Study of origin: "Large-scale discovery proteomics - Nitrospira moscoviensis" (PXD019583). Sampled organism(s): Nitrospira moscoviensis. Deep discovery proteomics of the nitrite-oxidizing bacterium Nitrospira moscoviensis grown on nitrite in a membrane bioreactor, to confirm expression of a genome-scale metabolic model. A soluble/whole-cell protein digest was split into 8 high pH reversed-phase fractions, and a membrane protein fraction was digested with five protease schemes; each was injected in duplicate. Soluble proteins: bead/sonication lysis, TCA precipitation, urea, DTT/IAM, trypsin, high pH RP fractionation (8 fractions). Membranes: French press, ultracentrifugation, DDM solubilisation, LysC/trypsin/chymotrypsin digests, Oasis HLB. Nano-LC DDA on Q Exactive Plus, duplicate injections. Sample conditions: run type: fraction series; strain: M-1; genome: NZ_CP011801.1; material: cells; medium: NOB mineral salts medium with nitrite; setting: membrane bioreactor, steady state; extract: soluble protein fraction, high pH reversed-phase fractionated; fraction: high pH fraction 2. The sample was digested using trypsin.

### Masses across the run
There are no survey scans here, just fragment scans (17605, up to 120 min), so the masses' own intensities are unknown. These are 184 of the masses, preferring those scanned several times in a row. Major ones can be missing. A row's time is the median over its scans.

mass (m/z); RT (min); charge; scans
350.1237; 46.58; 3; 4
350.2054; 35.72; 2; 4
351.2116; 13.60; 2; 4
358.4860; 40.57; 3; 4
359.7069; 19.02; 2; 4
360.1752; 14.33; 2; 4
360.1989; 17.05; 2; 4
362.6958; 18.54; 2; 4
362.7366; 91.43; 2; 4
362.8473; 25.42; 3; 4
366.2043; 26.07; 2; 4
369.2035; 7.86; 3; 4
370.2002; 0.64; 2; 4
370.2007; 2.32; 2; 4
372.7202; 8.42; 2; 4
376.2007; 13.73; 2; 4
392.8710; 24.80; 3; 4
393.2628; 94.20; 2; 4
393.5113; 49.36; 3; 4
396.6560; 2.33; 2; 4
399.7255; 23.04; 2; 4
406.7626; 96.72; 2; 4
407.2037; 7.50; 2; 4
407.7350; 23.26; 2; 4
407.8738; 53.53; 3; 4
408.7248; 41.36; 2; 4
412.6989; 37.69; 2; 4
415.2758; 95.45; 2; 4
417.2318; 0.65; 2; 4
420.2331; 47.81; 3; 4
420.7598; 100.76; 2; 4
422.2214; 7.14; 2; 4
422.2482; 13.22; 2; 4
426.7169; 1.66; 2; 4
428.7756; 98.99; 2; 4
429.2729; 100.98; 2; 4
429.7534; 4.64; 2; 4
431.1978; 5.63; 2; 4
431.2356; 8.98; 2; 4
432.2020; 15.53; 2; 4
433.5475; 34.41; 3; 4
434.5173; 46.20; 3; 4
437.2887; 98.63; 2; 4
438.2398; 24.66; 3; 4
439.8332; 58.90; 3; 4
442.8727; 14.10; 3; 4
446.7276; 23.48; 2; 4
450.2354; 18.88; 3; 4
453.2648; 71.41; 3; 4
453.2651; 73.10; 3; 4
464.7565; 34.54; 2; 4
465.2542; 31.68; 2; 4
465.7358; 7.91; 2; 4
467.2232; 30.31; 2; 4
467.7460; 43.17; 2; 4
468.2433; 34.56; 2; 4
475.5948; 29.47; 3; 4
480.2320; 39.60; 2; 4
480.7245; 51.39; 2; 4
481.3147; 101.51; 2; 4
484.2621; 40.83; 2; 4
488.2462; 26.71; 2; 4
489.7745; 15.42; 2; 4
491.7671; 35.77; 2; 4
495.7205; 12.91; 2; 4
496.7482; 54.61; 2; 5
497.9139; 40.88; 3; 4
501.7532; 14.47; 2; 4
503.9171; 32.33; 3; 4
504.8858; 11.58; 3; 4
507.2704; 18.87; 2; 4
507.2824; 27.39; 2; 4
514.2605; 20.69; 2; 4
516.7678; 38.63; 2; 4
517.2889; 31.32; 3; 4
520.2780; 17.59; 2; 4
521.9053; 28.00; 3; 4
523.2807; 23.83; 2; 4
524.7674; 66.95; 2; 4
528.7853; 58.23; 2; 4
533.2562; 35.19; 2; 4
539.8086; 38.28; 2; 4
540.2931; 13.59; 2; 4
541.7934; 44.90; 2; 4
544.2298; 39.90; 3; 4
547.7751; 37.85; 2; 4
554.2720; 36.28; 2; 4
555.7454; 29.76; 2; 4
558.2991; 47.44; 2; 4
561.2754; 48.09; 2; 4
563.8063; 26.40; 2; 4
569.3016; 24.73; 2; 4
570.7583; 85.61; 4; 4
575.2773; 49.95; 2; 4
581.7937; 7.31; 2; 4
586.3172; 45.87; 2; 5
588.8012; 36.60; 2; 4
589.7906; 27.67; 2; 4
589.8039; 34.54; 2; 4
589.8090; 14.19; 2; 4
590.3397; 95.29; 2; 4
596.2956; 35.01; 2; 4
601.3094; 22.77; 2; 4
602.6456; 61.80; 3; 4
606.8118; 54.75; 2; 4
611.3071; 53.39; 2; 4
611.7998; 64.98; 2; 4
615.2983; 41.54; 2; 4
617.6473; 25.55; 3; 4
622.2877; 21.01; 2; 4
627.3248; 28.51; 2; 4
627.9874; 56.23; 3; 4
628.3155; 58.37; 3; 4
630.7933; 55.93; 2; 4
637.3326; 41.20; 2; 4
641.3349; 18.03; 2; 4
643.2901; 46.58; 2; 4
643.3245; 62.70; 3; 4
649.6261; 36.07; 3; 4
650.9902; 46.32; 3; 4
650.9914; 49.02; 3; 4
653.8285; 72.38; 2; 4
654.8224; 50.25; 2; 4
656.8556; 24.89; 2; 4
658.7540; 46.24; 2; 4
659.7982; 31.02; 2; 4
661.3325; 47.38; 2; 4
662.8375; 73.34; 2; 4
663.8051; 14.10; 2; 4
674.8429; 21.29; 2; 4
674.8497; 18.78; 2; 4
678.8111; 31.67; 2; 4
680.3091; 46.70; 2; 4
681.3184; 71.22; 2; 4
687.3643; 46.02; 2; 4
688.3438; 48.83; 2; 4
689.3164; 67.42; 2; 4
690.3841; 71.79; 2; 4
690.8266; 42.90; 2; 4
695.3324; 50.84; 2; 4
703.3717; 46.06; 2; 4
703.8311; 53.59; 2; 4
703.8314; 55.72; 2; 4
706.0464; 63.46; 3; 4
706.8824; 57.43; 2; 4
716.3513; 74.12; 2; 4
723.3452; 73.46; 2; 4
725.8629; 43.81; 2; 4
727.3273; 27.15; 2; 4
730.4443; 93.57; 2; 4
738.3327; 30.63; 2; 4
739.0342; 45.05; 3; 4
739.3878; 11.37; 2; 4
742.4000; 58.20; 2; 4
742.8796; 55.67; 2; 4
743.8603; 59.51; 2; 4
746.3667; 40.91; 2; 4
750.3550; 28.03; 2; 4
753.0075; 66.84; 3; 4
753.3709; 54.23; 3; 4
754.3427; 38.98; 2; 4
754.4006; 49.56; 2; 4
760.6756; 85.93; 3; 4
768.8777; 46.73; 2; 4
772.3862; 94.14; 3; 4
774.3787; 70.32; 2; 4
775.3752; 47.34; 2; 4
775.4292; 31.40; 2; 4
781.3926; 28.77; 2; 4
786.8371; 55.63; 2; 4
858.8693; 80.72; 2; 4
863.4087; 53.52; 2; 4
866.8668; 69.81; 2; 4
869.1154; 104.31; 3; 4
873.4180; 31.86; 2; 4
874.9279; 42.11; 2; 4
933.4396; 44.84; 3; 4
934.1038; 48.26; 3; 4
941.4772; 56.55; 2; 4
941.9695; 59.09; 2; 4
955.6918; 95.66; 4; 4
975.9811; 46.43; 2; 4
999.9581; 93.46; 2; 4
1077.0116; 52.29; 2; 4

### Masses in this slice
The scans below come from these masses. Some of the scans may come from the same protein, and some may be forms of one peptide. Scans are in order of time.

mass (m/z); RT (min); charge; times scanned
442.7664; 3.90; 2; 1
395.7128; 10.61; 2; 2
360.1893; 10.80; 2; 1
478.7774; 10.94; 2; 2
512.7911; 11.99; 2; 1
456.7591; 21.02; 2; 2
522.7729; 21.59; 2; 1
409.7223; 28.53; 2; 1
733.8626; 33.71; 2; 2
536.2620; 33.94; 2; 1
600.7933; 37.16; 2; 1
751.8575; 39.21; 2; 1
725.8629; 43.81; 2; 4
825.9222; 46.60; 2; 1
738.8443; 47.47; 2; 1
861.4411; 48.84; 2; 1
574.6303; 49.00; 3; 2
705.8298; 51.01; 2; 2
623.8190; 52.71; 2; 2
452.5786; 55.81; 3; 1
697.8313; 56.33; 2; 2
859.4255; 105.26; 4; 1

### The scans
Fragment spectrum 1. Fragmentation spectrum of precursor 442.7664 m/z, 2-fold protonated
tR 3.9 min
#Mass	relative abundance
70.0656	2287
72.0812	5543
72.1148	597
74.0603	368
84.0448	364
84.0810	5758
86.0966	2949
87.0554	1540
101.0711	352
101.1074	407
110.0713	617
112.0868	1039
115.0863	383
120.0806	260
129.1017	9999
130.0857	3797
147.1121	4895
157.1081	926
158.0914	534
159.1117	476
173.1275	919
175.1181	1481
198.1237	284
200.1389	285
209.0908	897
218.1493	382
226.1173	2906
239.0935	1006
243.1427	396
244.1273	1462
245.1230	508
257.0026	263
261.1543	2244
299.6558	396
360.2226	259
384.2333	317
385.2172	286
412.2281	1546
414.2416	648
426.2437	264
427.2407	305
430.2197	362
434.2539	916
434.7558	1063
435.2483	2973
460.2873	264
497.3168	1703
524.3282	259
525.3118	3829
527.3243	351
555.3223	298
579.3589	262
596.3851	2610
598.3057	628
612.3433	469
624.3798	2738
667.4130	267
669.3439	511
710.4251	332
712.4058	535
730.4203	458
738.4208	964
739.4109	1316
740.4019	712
Candidate: RPSAIVNK
Conf.: 0.99
Protein: Sec-independent protein translocase protein TatA (tatA, A0A0K2G6Z2)
Fragment matches: 129.1017 is y1-H2O | 84.0810 is K-NH3 immonium | 72.0812 is V immonium | 147.1121 is y1 | 525.3118 is b5 | 130.0857 is y1-NH3 | 86.0966 is L/I immonium | 624.3798 is b6 | 596.3851 is a6 | 70.0656 is P immonium | 261.1543 is y2 | 497.3168 is a5 | 412.2281 is b4 | 87.0554 is N immonium | 244.1273 is y2-NH3 | 112.0868 is R-NH3 immonium | 738.4208 is b7 | 434.2539 is parent-NH3^2 | 101.1074 is K immonium | 243.1427 is y2-H2O | 710.4251 is a7 | 384.2333 is a4 | 360.2226 is y3
Probably co-isolated: RVEGLGQK, charge 2, m/z 443.76; its peaks: 385.2172 is b3 | 555.3223 is b5 | 612.3433 is b6 | 740.4019 is b7

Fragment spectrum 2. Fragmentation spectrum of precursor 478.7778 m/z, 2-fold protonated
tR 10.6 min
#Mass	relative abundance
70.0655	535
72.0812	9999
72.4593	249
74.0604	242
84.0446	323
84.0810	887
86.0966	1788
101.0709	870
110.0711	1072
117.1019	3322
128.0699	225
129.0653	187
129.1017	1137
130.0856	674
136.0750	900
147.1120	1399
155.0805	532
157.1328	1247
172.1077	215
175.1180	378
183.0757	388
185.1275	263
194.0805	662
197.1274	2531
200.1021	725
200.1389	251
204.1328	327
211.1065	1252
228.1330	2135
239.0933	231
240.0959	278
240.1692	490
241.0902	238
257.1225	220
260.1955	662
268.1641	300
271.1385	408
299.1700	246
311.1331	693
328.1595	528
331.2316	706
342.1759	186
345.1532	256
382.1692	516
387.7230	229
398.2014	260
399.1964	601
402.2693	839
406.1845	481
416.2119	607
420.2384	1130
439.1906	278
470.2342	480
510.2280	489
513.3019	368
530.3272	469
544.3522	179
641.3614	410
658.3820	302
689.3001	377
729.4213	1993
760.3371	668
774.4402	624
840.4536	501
Candidate: VQAQQAALK
Conf.: 0.99
Protein: Sec-independent protein translocase protein TatA (tatA, A0A0K2G6Z2)
Fragment matches: 72.0812 is V immonium | 228.1330 is b2 | 729.4213 is y7 | 86.0966 is L/I immonium | 147.1120 is y1 | 211.1065 is b2-NH3 | 157.1328 is internal AL-CO | 129.1017 is y1-H2O | 84.0810 is K-NH3 immonium | 101.0709 is Q immonium | 402.2693 is y4 | 200.1021 is internal QA | 331.2316 is y3 | 130.0856 is y1-NH3 | 260.1955 is y2 | 399.1964 is internal AQQA | 328.1595 is internal QAQ | 840.4536 is y8-NH3 | 530.3272 is y5 | 641.3614 is y6-NH3 | 271.1385 is internal QAA | 513.3019 is y5-NH3 | 84.0446 is Q-NH3 immonium | 658.3820 is y6 | 185.1275 is internal AL | 200.1389 is a2 | 299.1700 is b3 | 257.1225 is internal QQ | 172.1077 is internal QA-CO

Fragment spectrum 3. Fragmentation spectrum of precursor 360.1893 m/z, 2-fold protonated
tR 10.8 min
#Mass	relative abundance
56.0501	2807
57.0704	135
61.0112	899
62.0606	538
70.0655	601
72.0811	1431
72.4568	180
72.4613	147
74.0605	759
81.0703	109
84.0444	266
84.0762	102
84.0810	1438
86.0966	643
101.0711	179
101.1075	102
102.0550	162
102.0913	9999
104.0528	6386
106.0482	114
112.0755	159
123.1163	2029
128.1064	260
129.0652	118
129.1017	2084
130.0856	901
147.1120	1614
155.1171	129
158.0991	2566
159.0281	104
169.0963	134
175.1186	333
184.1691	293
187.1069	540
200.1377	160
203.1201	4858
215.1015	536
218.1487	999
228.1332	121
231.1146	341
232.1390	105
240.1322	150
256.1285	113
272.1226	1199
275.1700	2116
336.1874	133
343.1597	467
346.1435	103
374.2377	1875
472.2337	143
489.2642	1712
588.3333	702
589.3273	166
Candidate: MVDVGAK
Conf.: 0.99
Protein: Cyclic pyranopterin monophosphate synthase (moaC, A0A0K2GAF4)
Fragment matches: 104.0528 is M immonium | 203.1201 is a2 | 275.1700 is y3 | 129.1017 is y1-H2O | 374.2377 is y4 | 489.2642 is y5 | 147.1120 is y1 | 84.0810 is K-NH3 immonium | 72.0811 is V immonium | 272.1226 is internal DVG | 218.1487 is y2 | 130.0856 is y1-NH3 | 588.3333 is y6 | 187.1069 is internal VD-CO | 215.1015 is internal VD | 343.1597 is internal DVGA | 231.1146 is b2 | 101.0711 is internal GA-CO | 200.1377 is y2-H2O | 472.2337 is y5-NH3 | 228.1332 is internal VGA | 129.0652 is internal GA | 346.1435 is b3 | 101.1075 is K immonium

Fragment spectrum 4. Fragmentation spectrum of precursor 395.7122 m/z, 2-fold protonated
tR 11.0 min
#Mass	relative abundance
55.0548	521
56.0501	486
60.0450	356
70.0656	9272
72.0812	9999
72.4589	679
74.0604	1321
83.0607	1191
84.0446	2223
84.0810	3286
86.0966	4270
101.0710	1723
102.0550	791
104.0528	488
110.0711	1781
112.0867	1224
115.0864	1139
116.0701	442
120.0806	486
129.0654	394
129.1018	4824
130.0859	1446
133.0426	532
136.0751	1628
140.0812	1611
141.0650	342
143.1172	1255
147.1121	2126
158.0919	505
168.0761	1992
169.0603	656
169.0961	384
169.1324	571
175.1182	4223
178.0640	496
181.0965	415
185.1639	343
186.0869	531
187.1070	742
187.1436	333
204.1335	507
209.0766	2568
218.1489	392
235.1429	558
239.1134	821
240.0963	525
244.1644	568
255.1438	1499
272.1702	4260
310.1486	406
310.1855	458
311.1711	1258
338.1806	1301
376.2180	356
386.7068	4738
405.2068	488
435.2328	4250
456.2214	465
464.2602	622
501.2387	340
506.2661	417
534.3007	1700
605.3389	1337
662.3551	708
Candidate: QGAVYPR
Conf.: 0.99
Protein: Uncharacterized protein (NITMOv2_4428, A0A0K2GIL4)
Fragment matches: 72.0812 is V immonium | 70.0656 is P immonium | 386.7068 is parent-H2O^2 | 272.1702 is y2 | 435.2328 is y3 | 175.1182 is y1 | 84.0446 is Q-NH3 immonium | 168.0761 is b2-H2O | 101.0710 is a1 | 534.3007 is y4 | 136.0751 is Y immonium | 255.1438 is y2-NH3 | 605.3389 is y5 | 338.1806 is b4-H2O | 112.0867 is R-NH3 immonium | 239.1134 is b3-H2O | 662.3551 is y6 | 169.0603 is b2-NH3 | 186.0869 is b2 | 240.0963 is b3-NH3 | 158.0919 is a2 | 129.0654 is internal GA | 501.2387 is b5-H2O

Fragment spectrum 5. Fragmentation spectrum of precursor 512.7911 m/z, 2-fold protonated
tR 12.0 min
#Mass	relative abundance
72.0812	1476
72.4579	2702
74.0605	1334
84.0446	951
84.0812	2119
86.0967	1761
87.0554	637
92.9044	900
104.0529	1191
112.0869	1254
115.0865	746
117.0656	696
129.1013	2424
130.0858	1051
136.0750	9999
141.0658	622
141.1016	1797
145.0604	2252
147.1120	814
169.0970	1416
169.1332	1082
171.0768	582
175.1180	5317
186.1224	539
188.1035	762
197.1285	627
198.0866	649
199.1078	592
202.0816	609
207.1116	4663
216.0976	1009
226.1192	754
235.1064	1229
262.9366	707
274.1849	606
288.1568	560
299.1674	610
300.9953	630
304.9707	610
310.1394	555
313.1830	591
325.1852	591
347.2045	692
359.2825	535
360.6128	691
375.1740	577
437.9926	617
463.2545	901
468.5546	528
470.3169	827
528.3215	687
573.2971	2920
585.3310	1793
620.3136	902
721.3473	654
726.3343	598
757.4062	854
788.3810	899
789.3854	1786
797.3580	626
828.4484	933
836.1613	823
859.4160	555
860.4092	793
Candidate: VPAATPVQNK
Conf.: 0.80
Protein: Biosynthetic peptidoglycan transglycosylase (mtgA, A0A0K2GK69), if the peptide is right
Fragment matches: 129.1013 is y1-H2O | 84.0812 is K-NH3 immonium | 585.3310 is y5 | 72.0812 is V immonium | 74.0605 is T immonium | 169.1332 is a2 | 130.0858 is y1-NH3 | 84.0446 is Q-NH3 immonium | 828.4484 is y8 | 463.2545 is y9^2 | 757.4062 is y7 | 147.1120 is y1 | 87.0554 is N immonium | 197.1285 is b2

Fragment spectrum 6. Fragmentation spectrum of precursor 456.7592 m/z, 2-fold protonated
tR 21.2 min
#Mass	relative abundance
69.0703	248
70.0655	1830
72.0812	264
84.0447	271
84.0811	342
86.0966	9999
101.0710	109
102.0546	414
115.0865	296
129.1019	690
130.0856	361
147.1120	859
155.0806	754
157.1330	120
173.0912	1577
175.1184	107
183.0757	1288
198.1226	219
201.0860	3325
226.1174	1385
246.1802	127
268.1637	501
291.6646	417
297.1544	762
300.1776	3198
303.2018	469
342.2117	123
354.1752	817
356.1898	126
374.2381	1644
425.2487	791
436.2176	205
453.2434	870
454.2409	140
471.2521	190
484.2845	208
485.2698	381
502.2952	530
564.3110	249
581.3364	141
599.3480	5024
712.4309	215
Candidate: EAIPQAGVK
Conf.: 0.99
Protein: Large ribosomal subunit protein uL14 (rplN, A0A0K2G9V3)
Fragment matches: 86.0966 is L/I immonium | 599.3480 is y6 | 201.0860 is b2 | 300.1776 is y6^2 | 70.0655 is P immonium | 374.2381 is y4 | 173.0912 is a2 | 226.1174 is internal PQ | 183.0757 is b2-H2O | 453.2434 is internal PQAGV | 147.1120 is y1 | 354.1752 is internal PQAG | 297.1544 is internal PQA | 129.1019 is y1-H2O | 502.2952 is y5 | 303.2018 is y3 | 291.6646 is y6-NH3^2 | 102.0546 is a1 | 485.2698 is y5-NH3 | 130.0856 is y1-NH3 | 84.0811 is K-NH3 immonium | 84.0447 is E-H2O immonium | 72.0812 is V immonium | 198.1226 is internal PQ-CO | 712.4309 is y7 | 246.1802 is y2 | 356.1898 is internal QAGV | 101.0710 is Q immonium

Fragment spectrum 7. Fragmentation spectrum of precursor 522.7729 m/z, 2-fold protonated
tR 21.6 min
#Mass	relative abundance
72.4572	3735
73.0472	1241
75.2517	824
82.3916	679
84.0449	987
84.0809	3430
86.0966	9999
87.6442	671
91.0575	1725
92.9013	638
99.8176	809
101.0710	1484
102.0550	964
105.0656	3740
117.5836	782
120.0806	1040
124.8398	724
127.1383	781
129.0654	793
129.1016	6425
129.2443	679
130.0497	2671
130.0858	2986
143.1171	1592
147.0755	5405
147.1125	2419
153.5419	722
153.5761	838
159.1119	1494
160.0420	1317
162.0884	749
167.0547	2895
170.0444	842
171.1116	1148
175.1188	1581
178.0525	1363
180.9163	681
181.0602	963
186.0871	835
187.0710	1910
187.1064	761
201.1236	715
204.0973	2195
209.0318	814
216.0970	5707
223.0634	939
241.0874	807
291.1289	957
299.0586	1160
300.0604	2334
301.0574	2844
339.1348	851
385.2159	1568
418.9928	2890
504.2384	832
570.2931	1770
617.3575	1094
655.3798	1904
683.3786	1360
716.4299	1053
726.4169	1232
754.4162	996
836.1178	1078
Candidate: RIDQGIASGQ
Conf.: 0.99
Protein: Uncharacterized protein (NITMOv2_1027, A0A0K2G931)
Fragment matches: 86.0966 is L/I immonium | 216.0970 is internal ASG | 147.0755 is y1 | 130.0497 is y1-NH3 | 204.0973 is y2 | 187.0710 is y2-NH3 | 655.3798 is a6 | 570.2931 is b5 | 385.2159 is b3 | 101.0710 is Q immonium | 683.3786 is b6 | 726.4169 is a7 | 754.4162 is b7 | 84.0449 is Q-NH3 immonium | 291.1289 is y3 | 186.0871 is y2-H2O | 129.0654 is y1-H2O

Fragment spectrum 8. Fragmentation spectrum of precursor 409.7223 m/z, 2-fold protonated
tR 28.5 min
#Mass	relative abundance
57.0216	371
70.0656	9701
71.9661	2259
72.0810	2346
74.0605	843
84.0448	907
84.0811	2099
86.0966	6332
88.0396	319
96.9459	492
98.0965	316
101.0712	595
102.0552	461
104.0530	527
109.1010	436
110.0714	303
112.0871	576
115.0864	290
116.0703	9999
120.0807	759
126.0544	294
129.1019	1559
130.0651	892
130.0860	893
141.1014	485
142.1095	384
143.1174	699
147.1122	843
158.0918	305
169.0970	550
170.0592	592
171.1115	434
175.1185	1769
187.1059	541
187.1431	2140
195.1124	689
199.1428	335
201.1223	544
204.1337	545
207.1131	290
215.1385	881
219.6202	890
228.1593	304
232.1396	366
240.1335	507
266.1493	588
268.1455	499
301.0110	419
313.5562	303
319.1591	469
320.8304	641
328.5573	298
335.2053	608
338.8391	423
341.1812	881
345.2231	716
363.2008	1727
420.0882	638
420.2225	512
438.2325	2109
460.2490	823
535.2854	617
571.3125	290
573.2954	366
Candidate: TPAAPPPAP
Conf.: 0.99
Protein: Lipoprotein (NITMOv2_4581, A0A0K2GJC6)
Fragment matches: 116.0703 is y1 | 70.0656 is P immonium | 438.2325 is b5 | 363.2008 is y4-H2O | 341.1812 is b4 | 74.0605 is a1 | 535.2854 is b6 | 266.1493 is y3-H2O | 169.0970 is y2-H2O | 187.1059 is y2 | 420.2225 is b5-H2O | 240.1335 is internal PAA | 171.1115 is a2

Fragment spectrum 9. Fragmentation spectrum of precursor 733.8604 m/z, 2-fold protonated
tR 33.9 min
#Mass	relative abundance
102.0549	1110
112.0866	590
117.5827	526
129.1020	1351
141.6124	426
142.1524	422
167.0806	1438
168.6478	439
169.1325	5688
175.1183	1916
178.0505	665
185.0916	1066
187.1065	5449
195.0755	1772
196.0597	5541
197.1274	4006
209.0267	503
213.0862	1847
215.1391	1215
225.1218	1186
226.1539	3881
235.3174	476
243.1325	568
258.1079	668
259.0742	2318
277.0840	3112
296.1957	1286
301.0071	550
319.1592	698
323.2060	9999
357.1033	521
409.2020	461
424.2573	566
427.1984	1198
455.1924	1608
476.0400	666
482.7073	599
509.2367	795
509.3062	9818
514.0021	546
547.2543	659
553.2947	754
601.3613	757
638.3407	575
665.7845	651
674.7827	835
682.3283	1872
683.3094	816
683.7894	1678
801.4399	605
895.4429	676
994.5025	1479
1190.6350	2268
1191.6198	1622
Candidate: EM[Oxidation]PVVQEEPPKPA
Conf.: 0.99
Protein: Sec-independent protein translocase protein TatA (tatA, A0A0K2G6Z2)
Fragment matches: 323.2060 is internal PPK | 509.3062 is y5 | 187.1065 is y2 | 277.0840 is b2 | 259.0742 is b2-H2O | 1190.6350 is y11 | 682.3283 is b6-H2O | 213.0862 is b2-CH4SO | 455.1924 is b4-H2O | 994.5025 is y9 | 296.1957 is internal PVV | 102.0549 is a1 | 683.3094 is b6-NH3 | 553.2947 is internal PVVQE | 895.4429 is y8 | 638.3407 is y6

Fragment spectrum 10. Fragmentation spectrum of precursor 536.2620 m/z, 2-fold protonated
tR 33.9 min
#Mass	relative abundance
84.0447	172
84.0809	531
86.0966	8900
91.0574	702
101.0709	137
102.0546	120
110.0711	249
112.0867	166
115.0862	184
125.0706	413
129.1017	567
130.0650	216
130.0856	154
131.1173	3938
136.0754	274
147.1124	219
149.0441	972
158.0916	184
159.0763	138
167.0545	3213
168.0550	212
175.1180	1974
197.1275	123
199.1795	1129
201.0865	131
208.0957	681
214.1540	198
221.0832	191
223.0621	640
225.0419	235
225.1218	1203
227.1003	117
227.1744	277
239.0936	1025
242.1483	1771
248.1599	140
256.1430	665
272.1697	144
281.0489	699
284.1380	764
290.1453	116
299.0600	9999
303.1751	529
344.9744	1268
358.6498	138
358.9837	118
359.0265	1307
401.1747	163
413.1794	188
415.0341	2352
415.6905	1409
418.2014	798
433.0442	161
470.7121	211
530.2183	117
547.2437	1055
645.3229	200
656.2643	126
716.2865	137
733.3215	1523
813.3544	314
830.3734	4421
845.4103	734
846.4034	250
Candidate: LQPWEQDR
Conf.: 0.99
Protein: Uncharacterized protein (NITMOv2_4428, A0A0K2GIL4)
Fragment matches: 86.0966 is L/I immonium | 830.3734 is y6 | 175.1180 is y1 | 242.1483 is b2 | 733.3215 is y5 | 415.6905 is y6^2 | 225.1218 is b2-NH3 | 547.2437 is y4 | 418.2014 is y3 | 284.1380 is internal PW | 256.1430 is internal PW-CO | 813.3544 is y6-NH3 | 470.7121 is y7-H2O^2 | 214.1540 is a2 | 413.1794 is internal PWE | 158.0916 is y1-NH3 | 84.0447 is E-H2O immonium | 112.0867 is R-NH3 immonium | 401.1747 is y3-NH3 | 358.6498 is y5-NH3^2 | 101.0709 is Q immonium | 656.2643 is internal PWEQD | 102.0546 is E immonium | 530.2183 is y4-NH3 | 290.1453 is y2

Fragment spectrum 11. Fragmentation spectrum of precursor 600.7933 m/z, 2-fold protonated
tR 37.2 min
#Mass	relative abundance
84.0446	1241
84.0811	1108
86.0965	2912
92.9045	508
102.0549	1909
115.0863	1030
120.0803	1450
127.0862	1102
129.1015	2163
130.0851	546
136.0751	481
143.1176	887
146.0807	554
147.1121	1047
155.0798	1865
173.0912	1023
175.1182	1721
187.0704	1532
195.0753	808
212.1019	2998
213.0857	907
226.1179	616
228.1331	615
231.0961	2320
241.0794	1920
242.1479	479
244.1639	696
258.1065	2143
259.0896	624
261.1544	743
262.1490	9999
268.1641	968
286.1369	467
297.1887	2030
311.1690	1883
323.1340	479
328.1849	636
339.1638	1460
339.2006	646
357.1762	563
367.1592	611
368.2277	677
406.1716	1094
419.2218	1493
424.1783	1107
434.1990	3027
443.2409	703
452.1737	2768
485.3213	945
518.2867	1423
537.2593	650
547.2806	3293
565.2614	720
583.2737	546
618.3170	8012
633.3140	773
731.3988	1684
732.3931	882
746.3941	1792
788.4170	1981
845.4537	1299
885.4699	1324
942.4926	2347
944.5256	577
Candidate: EEGPGLAIGDSR
Conf.: 0.99
Protein: 4-alpha-glucanotransferase (malQ, A0A0K2G9G5)
Fragment matches: 262.1490 is y2 | 618.3170 is y6 | 547.2806 is y5 | 434.1990 is y4 | 212.1019 is internal GPG | 86.0965 is L/I immonium | 452.1737 is b5-H2O | 942.4926 is y10 | 231.0961 is a2 | 788.4170 is y8 | 241.0794 is b2-H2O | 102.0549 is a1 | 155.0798 is internal GP | 175.1182 is y1 | 731.3988 is y7 | 187.0704 is internal EG | 885.4699 is y9 | 84.0446 is E-H2O immonium | 127.0862 is internal GP-CO | 268.1641 is internal PGL | 565.2614 is b6-H2O | 443.2409 is y9^2 | 339.2006 is internal PGLA | 259.0896 is b2 | 357.1762 is internal AIGD | 583.2737 is b6 | 242.1479 is internal GLA | 286.1369 is internal IGD

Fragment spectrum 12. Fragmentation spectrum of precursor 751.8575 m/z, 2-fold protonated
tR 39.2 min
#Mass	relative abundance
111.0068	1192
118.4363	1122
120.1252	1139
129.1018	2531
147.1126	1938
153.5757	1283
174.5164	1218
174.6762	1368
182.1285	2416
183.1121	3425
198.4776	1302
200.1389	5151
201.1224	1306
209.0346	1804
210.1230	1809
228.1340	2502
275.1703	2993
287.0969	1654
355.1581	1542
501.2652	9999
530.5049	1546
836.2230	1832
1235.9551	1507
Candidate: QVEEGTGMGIPEGAK
Conf.: 0.80
Protein: Putative Penicillin-binding protein 1B (NITMOv2_4097, A0A0K2GI04), if the peptide is right
Fragment matches: 501.2652 is y5 | 200.1389 is a2 | 275.1703 is y3 | 129.1018 is y1-H2O | 228.1340 is b2 | 147.1126 is y1 | 210.1230 is b2-H2O | 355.1581 is internal PEGA | 201.1224 is y2-NH3

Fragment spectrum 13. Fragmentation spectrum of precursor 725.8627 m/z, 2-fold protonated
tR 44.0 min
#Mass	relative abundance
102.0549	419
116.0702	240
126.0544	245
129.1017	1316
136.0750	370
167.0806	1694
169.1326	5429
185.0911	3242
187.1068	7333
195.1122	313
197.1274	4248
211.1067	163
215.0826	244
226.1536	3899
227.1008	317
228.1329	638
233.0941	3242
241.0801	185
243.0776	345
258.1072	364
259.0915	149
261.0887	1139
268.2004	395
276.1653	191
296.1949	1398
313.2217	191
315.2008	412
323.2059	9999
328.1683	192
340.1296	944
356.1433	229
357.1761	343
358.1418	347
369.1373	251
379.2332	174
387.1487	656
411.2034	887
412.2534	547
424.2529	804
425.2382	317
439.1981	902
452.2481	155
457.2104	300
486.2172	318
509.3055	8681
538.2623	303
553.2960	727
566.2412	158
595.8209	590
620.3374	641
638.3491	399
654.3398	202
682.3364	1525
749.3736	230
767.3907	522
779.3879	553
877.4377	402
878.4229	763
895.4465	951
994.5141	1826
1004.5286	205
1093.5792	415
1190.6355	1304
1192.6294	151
Compared with scan 9, this peptide measures about 16.00 Da lighter. Shared peaks include that scan's y2, y5, y6, y8, y9 and y11. Shifted by that mass: scan 9's b2 to 261.0887.
Candidate: EMPVVQEEPPKPA
Conf.: 0.99
Protein: Sec-independent protein translocase protein TatA (tatA, A0A0K2G6Z2)
Fragment matches: 323.2059 is internal PPK | 509.3055 is y5 | 187.1068 is y2 | 169.1326 is internal PV-CO | 197.1274 is internal PV | 226.1536 is internal PK | 233.0941 is a2 | 994.5141 is y9 | 682.3364 is internal PVVQEE | 296.1949 is internal PVV | 1190.6355 is y11 | 261.0887 is b2 | 895.4465 is y8 | 340.1296 is b3-H2O | 439.1981 is b4-H2O | 424.2529 is internal PVVQ | 878.4229 is y8-NH3 | 553.2960 is internal PVVQE | 387.1487 is internal QEE | 620.3374 is y6-H2O | 228.1329 is internal VQ | 595.8209 is y11^2 | 412.2534 is y4 | 767.3907 is y7 | 102.0549 is a1 | 1093.5792 is y10 | 315.2008 is y3 | 877.4377 is y8-H2O | 638.3491 is y6 | 258.1072 is internal QE | 358.1418 is b3 | 243.0776 is b2-H2O | 357.1761 is internal VQE | 486.2172 is internal VQEE | 227.1008 is internal EP | 195.1122 is internal PP | 538.2623 is b5-H2O | 457.2104 is b4 | 369.1373 is internal QEE-H2O | 749.3736 is y7-H2O | 356.1433 is internal EEP | 328.1683 is internal MPV | 241.0801 is internal EE-H2O | 452.2481 is internal EPPK | 259.0915 is internal EE

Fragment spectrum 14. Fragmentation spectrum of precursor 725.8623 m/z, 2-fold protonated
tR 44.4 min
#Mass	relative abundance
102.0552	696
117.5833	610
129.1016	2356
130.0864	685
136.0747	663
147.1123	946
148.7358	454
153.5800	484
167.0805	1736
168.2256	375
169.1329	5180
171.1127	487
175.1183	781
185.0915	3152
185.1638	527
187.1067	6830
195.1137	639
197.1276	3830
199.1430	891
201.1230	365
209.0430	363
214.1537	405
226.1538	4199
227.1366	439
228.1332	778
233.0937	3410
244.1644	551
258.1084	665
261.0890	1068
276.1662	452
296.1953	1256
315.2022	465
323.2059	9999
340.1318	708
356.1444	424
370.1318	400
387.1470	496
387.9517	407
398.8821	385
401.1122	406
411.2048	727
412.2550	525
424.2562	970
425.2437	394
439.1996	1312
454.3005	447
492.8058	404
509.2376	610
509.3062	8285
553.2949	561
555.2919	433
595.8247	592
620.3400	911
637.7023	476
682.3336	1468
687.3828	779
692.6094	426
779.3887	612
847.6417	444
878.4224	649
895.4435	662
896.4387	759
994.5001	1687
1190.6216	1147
The same precursor as scan 13 and at about the same time. Shared peaks include scan 13's b2, y2, y3, y4, y5, y8, y11 and y11^2.
Candidate: EMPVVQEEPPKPA
Conf.: 0.99
Protein: Sec-independent protein translocase protein TatA (tatA, A0A0K2G6Z2)
Fragment matches: 323.2059 is internal PPK | 509.3062 is y5 | 187.1067 is y2 | 233.0937 is a2 | 682.3336 is internal PVVQEE | 439.1996 is b4-H2O | 296.1953 is internal PVV | 1190.6216 is y11 | 261.0890 is b2 | 424.2562 is internal PVVQ | 620.3400 is y6-H2O | 340.1318 is b3-H2O | 102.0552 is a1 | 895.4435 is y8 | 878.4224 is y8-NH3 | 595.8247 is y11^2 | 553.2949 is internal PVVQE | 412.2550 is y4 | 387.1470 is internal QEE | 315.2022 is y3 | 356.1444 is internal EEP

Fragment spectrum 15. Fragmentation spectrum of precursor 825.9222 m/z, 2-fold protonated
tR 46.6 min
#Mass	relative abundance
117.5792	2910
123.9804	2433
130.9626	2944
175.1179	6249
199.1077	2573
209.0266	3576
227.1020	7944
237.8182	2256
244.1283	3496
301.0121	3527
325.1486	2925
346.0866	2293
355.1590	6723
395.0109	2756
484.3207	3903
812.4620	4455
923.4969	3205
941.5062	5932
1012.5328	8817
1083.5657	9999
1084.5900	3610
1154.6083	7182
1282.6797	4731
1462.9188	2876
Candidate: AAPEQAAAEAEQPVLR
Conf.: 0.99
Protein: Putative Guanyl-specific ribonuclease Sa3 (NITMOv2_4608, A0A0K2GJ64)
Fragment matches: 1083.5657 is y10 | 1012.5328 is y9 | 227.1020 is internal PE | 1154.6083 is y11 | 355.1590 is internal PEQ | 175.1179 is y1 | 941.5062 is y8 | 1282.6797 is y12 | 812.4620 is y7 | 484.3207 is y4 | 923.4969 is y8-H2O | 199.1077 is internal PE-CO

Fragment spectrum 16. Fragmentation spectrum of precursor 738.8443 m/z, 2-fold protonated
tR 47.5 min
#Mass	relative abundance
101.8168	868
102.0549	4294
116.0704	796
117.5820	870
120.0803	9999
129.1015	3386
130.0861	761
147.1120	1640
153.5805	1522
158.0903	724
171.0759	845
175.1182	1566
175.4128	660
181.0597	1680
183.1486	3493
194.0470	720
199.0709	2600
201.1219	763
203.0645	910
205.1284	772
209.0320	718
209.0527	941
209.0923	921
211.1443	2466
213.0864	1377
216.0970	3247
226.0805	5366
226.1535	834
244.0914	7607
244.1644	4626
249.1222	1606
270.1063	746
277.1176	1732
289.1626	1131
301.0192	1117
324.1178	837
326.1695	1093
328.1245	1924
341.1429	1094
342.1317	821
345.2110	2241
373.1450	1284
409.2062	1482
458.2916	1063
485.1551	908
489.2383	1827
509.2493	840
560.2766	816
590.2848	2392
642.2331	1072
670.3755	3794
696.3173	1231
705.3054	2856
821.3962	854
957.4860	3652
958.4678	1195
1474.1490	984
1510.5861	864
Candidate: ENFEGTEPDLTPK
Conf.: 0.99
Protein: 4-alpha-glucanotransferase (malQ, A0A0K2G9G5)
Fragment matches: 120.0803 is F immonium | 244.0914 is b2 | 226.0805 is b2-H2O | 244.1644 is y2 | 102.0549 is a1 | 670.3755 is y6 | 957.4860 is y9 | 129.1015 is y1-H2O | 216.0970 is a2 | 345.2110 is y3 | 277.1176 is internal FE | 147.1120 is y1 | 249.1222 is internal FE-CO | 213.0864 is internal PD | 373.1450 is b3-H2O | 326.1695 is internal PDL | 458.2916 is y4 | 226.1535 is y2-H2O | 130.0861 is y1-NH3

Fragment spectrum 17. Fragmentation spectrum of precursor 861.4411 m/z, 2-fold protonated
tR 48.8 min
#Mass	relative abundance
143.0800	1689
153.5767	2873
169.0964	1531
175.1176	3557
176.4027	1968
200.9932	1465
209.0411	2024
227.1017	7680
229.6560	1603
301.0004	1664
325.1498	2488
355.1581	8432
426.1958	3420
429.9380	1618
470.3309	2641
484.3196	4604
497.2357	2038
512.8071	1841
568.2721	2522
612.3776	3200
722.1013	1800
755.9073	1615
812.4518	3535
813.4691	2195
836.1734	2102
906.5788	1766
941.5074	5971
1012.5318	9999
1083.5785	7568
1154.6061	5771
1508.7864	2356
Compared with scan 15, this peptide measures about 71.04 Da heavier. Shared peaks include scan 15's y1, y4, y7, y8, y9, y10 and y11.
Candidate: AAAPEQAAAEAEQPVLR
Conf.: 0.99
Protein: Putative Guanyl-specific ribonuclease Sa3 (NITMOv2_4608, A0A0K2GJ64)
Fragment matches: 1012.5318 is y9 | 355.1581 is internal PEQ | 227.1017 is internal PE | 1083.5785 is y10 | 941.5074 is y8 | 1154.6061 is y11 | 484.3196 is y4 | 175.1176 is y1 | 812.4518 is y7 | 426.1958 is internal APEQ | 612.3776 is y5 | 568.2721 is b6 | 143.0800 is b2 | 169.0964 is internal AP

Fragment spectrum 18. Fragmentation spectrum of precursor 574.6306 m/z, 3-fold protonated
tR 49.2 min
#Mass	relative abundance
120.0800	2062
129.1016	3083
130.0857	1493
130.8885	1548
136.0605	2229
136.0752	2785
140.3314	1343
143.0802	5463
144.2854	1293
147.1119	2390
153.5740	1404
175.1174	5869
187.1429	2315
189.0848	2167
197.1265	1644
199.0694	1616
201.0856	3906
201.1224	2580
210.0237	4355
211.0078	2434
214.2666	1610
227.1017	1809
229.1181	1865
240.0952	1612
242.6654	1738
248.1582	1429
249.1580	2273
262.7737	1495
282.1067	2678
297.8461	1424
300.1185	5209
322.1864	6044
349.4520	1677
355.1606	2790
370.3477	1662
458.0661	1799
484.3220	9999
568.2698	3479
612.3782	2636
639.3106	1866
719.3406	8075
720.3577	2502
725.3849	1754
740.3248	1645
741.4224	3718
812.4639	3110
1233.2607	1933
The same neutral mass as scan 17, at another charge and at about the same time. Shared peaks include scan 17's b2, b6, y1, y4, y5 and y7.
Candidate: AAAPEQAAAEAEQPVLR
Conf.: 0.99
Protein: Putative Guanyl-specific ribonuclease Sa3 (NITMOv2_4608, A0A0K2GJ64)
Fragment matches: 484.3220 is y4 | 175.1174 is y1 | 143.0802 is b2 | 741.4224 is y6 | 568.2698 is b6 | 812.4639 is y7 | 355.1606 is internal PEQ | 612.3782 is y5 | 639.3106 is b7 | 242.6654 is y4^2

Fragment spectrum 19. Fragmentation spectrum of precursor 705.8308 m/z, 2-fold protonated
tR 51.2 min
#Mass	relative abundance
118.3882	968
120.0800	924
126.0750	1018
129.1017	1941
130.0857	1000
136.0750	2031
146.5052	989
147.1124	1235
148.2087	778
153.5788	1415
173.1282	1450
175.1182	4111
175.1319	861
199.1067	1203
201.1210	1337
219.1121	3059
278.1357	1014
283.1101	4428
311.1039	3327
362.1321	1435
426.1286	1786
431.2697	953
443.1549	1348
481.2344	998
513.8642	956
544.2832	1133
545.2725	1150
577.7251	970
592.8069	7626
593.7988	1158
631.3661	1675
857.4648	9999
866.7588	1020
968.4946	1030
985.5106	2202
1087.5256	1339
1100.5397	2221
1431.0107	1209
Candidate: M[Oxidation]YDQPETELLR
Conf.: 0.99
Protein: 4-alpha-glucanotransferase (malQ, A0A0K2G9G5)
Fragment matches: 857.4648 is y7 | 283.1101 is a2 | 175.1182 is y1 | 311.1039 is b2 | 1100.5397 is y9 | 985.5106 is y8 | 136.0750 is Y immonium | 426.1286 is b3 | 631.3661 is y5 | 362.1321 is b3-CH4SO | 968.4946 is y8-NH3

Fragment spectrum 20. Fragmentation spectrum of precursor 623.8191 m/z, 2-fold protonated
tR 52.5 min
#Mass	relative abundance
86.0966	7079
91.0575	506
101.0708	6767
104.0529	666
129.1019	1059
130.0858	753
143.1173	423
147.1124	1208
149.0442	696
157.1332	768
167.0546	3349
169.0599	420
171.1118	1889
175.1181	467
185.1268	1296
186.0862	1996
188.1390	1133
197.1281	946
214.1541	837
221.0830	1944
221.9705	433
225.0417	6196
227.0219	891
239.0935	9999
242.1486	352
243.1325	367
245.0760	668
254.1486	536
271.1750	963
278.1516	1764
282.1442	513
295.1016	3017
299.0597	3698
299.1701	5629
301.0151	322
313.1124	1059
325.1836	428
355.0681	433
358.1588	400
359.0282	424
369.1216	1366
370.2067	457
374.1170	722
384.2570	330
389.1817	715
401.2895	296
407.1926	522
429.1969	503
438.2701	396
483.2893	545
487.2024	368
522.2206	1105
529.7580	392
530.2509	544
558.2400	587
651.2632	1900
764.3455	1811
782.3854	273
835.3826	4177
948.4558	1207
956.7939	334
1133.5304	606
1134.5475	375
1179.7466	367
Candidate: LGQIAIEDEMK
Conf.: 0.99
Protein: DNA gyrase subunit A (gyrA, A0A0K2G694)
Fragment matches: 86.0966 is L/I immonium | 101.0708 is Q immonium | 299.1701 is b3 | 835.3826 is y7 | 651.2632 is y5 | 171.1118 is b2 | 764.3455 is y6 | 278.1516 is y2 | 147.1124 is y1 | 522.2206 is y4 | 129.1019 is y1-H2O | 271.1750 is a3 | 130.0858 is y1-NH3 | 374.1170 is internal EDE | 389.1817 is y3-H2O | 104.0529 is M immonium | 483.2893 is b5 | 530.2509 is y9-NH3^2 | 407.1926 is y3 | 282.1442 is b3-NH3 | 429.1969 is internal AIED | 370.2067 is internal GQIA | 143.1173 is a2 | 358.1588 is internal IED | 529.7580 is y9-H2O^2 | 487.2024 is internal IEDE

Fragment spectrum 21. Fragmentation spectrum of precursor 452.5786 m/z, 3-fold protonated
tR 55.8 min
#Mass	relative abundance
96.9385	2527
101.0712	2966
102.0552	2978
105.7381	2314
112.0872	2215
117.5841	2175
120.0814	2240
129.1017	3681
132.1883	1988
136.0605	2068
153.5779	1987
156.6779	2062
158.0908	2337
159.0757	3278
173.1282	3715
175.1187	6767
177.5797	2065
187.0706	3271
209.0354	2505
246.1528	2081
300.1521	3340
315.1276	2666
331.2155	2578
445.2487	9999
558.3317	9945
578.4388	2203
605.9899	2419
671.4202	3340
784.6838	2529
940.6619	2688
Candidate: DAIAGEQIIAQAR
Conf.: 0.99
Protein: Uncharacterized protein (NITMOv2_3785, A0A0K2GGW2)
Fragment matches: 445.2487 is y4 | 558.3317 is y5 | 175.1187 is y1 | 300.1521 is b3 | 671.4202 is y6 | 159.0757 is a2 | 187.0706 is b2 | 102.0552 is E immonium | 101.0712 is Q immonium | 315.1276 is internal GEQ | 158.0908 is y1-NH3 | 112.0872 is R-NH3 immonium | 246.1528 is y2

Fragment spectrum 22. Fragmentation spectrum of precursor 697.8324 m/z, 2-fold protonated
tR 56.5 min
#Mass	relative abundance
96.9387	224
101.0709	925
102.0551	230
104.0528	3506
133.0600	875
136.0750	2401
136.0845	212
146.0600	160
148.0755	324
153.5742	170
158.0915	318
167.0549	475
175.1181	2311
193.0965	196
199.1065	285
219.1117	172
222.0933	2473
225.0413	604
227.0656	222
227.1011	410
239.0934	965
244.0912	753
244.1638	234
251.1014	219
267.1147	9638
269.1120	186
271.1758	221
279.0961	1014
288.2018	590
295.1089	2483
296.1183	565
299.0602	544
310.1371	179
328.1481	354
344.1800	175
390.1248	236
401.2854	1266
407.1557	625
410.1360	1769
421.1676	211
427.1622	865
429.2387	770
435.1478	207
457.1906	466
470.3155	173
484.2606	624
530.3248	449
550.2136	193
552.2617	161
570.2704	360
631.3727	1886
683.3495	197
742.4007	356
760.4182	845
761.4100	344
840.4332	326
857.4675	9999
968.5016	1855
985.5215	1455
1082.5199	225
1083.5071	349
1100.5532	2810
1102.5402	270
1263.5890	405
Compared with scan 19, the neutral mass is about 16.00 Da lighter. The peaks in common include that scan's y1, y5, y7, y8 and y9. Moved by the same mass: that scan's b2 to 295.1089, b3 to 410.1360.
Candidate: MYDQPETELLR
Conf.: 0.99
Protein: 4-alpha-glucanotransferase (malQ, A0A0K2G9G5)
Fragment matches: 857.4675 is y7 | 267.1147 is a2 | 104.0528 is M immonium | 1100.5532 is y9 | 295.1089 is b2 | 136.0750 is Y immonium | 175.1181 is y1 | 631.3727 is y5 | 968.5016 is y8-NH3 | 410.1360 is b3 | 985.5215 is y8 | 401.2854 is y3 | 279.0961 is internal YD | 101.0709 is Q immonium | 760.4182 is y6 | 429.2387 is y7^2 | 244.0912 is internal DQ | 407.1557 is internal YDQ | 484.2606 is y8-H2O^2 | 288.2018 is y2 | 457.1906 is internal PETE | 530.3248 is y4 | 227.1011 is internal PE | 570.2704 is internal PETEL | 742.4007 is y6-H2O | 328.1481 is internal PET | 840.4332 is y7-NH3 | 158.0915 is y1-NH3 | 199.1065 is internal PE-CO | 102.0551 is E immonium | 271.1758 is y2-NH3 | 251.1014 is internal YD-CO | 310.1371 is internal PET-H2O | 344.1800 is internal TEL

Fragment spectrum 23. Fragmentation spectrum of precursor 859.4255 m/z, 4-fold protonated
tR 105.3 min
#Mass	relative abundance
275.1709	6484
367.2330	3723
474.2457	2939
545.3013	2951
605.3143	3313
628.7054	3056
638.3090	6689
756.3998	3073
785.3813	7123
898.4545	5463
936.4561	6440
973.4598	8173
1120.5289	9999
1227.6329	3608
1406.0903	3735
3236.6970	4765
Candidate: IGMGIKEEDFVETLFTASTHDTLLFFTDAGK with an M+1 precursor
Conf.: 0.90
Protein: DNA gyrase subunit A (gyrA, A0A0K2G694)
Fragment matches: 1120.5289 is b10 | 973.4598 is b9 | 785.3813 is y7 | 638.3090 is y6 | 275.1709 is y3 | 936.4561 is y17^2 | 898.4545 is y8 | 1227.6329 is y11 | 605.3143 is y11-H2O^2

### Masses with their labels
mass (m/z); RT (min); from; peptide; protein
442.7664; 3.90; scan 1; RPSAIVNK; tatA
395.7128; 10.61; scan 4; QGAVYPR; Uncharacterized protein (A0A0K2GIL4)
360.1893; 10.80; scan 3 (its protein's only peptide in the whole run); MVDVGAK; moaC (rests on one peptide)
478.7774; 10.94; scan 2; VQAQQAALK; tatA
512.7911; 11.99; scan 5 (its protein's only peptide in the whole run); VPAATPVQNK (uncertain); mtgA, if the peptide is right (rests on one peptide)
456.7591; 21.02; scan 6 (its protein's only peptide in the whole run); EAIPQAGVK; rplN (rests on one peptide)
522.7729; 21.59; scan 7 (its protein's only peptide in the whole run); RIDQGIASGQ; Uncharacterized protein (A0A0K2G931) (rests on one peptide)
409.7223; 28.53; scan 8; TPAAPPPAP; Lipoprotein (A0A0K2GJC6)
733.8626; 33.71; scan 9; EM[Oxidation]PVVQEEPPKPA; tatA
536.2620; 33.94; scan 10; LQPWEQDR; Uncharacterized protein (A0A0K2GIL4)
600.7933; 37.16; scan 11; EEGPGLAIGDSR; malQ
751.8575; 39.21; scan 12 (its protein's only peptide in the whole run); QVEEGTGMGIPEGAK (uncertain); Putative Penicillin-binding protein 1B (A0A0K2GI04), if the peptide is right (rests on one peptide)
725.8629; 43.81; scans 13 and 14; EMPVVQEEPPKPA; tatA
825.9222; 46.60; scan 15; AAPEQAAAEAEQPVLR; Putative Guanyl-specific ribonuclease Sa3 (A0A0K2GJ64)
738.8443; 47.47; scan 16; ENFEGTEPDLTPK; malQ
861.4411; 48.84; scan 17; AAAPEQAAAEAEQPVLR; Putative Guanyl-specific ribonuclease Sa3 (A0A0K2GJ64)
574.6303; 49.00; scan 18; AAAPEQAAAEAEQPVLR; Putative Guanyl-specific ribonuclease Sa3 (A0A0K2GJ64)
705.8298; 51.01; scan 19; M[Oxidation]YDQPETELLR; malQ
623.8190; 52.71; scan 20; LGQIAIEDEMK; gyrA
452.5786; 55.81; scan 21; DAIAGEQIIAQAR; Uncharacterized protein (A0A0K2GGW2)
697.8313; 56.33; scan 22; MYDQPETELLR; malQ
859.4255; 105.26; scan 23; IGMGIKEEDFVETLFTASTHDTLLFFTDAGK with an M+1 precursor; gyrA

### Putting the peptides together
- Scans 1, 2, 9, 13 and 14: 3 peptides of Sec-independent protein translocase protein TatA (tatA, A0A0K2G6Z2). These scans cover residues 171-178, 184-192 and 260-272 of its 272 residues.
- Scans 4 and 10: 2 peptides of Uncharacterized protein (NITMOv2_4428, A0A0K2GIL4). These scans cover residues 118-124 and 380-387 of its 486 residues.
- Scans 11, 16, 19 and 22: 3 peptides of 4-alpha-glucanotransferase (malQ, A0A0K2G9G5). These scans cover residues 1-11, 118-129 and 320-332 of its 749 residues.
- Scans 15, 17 and 18: 2 peptides of Putative Guanyl-specific ribonuclease Sa3 (NITMOv2_4608, A0A0K2GJ64). These scans cover residues 38-54 of its 139 residues.
- Scans 20 and 23: 2 peptides of DNA gyrase subunit A (gyrA, A0A0K2G694). These scans cover residues 7-17 and 534-564 of its 824 residues.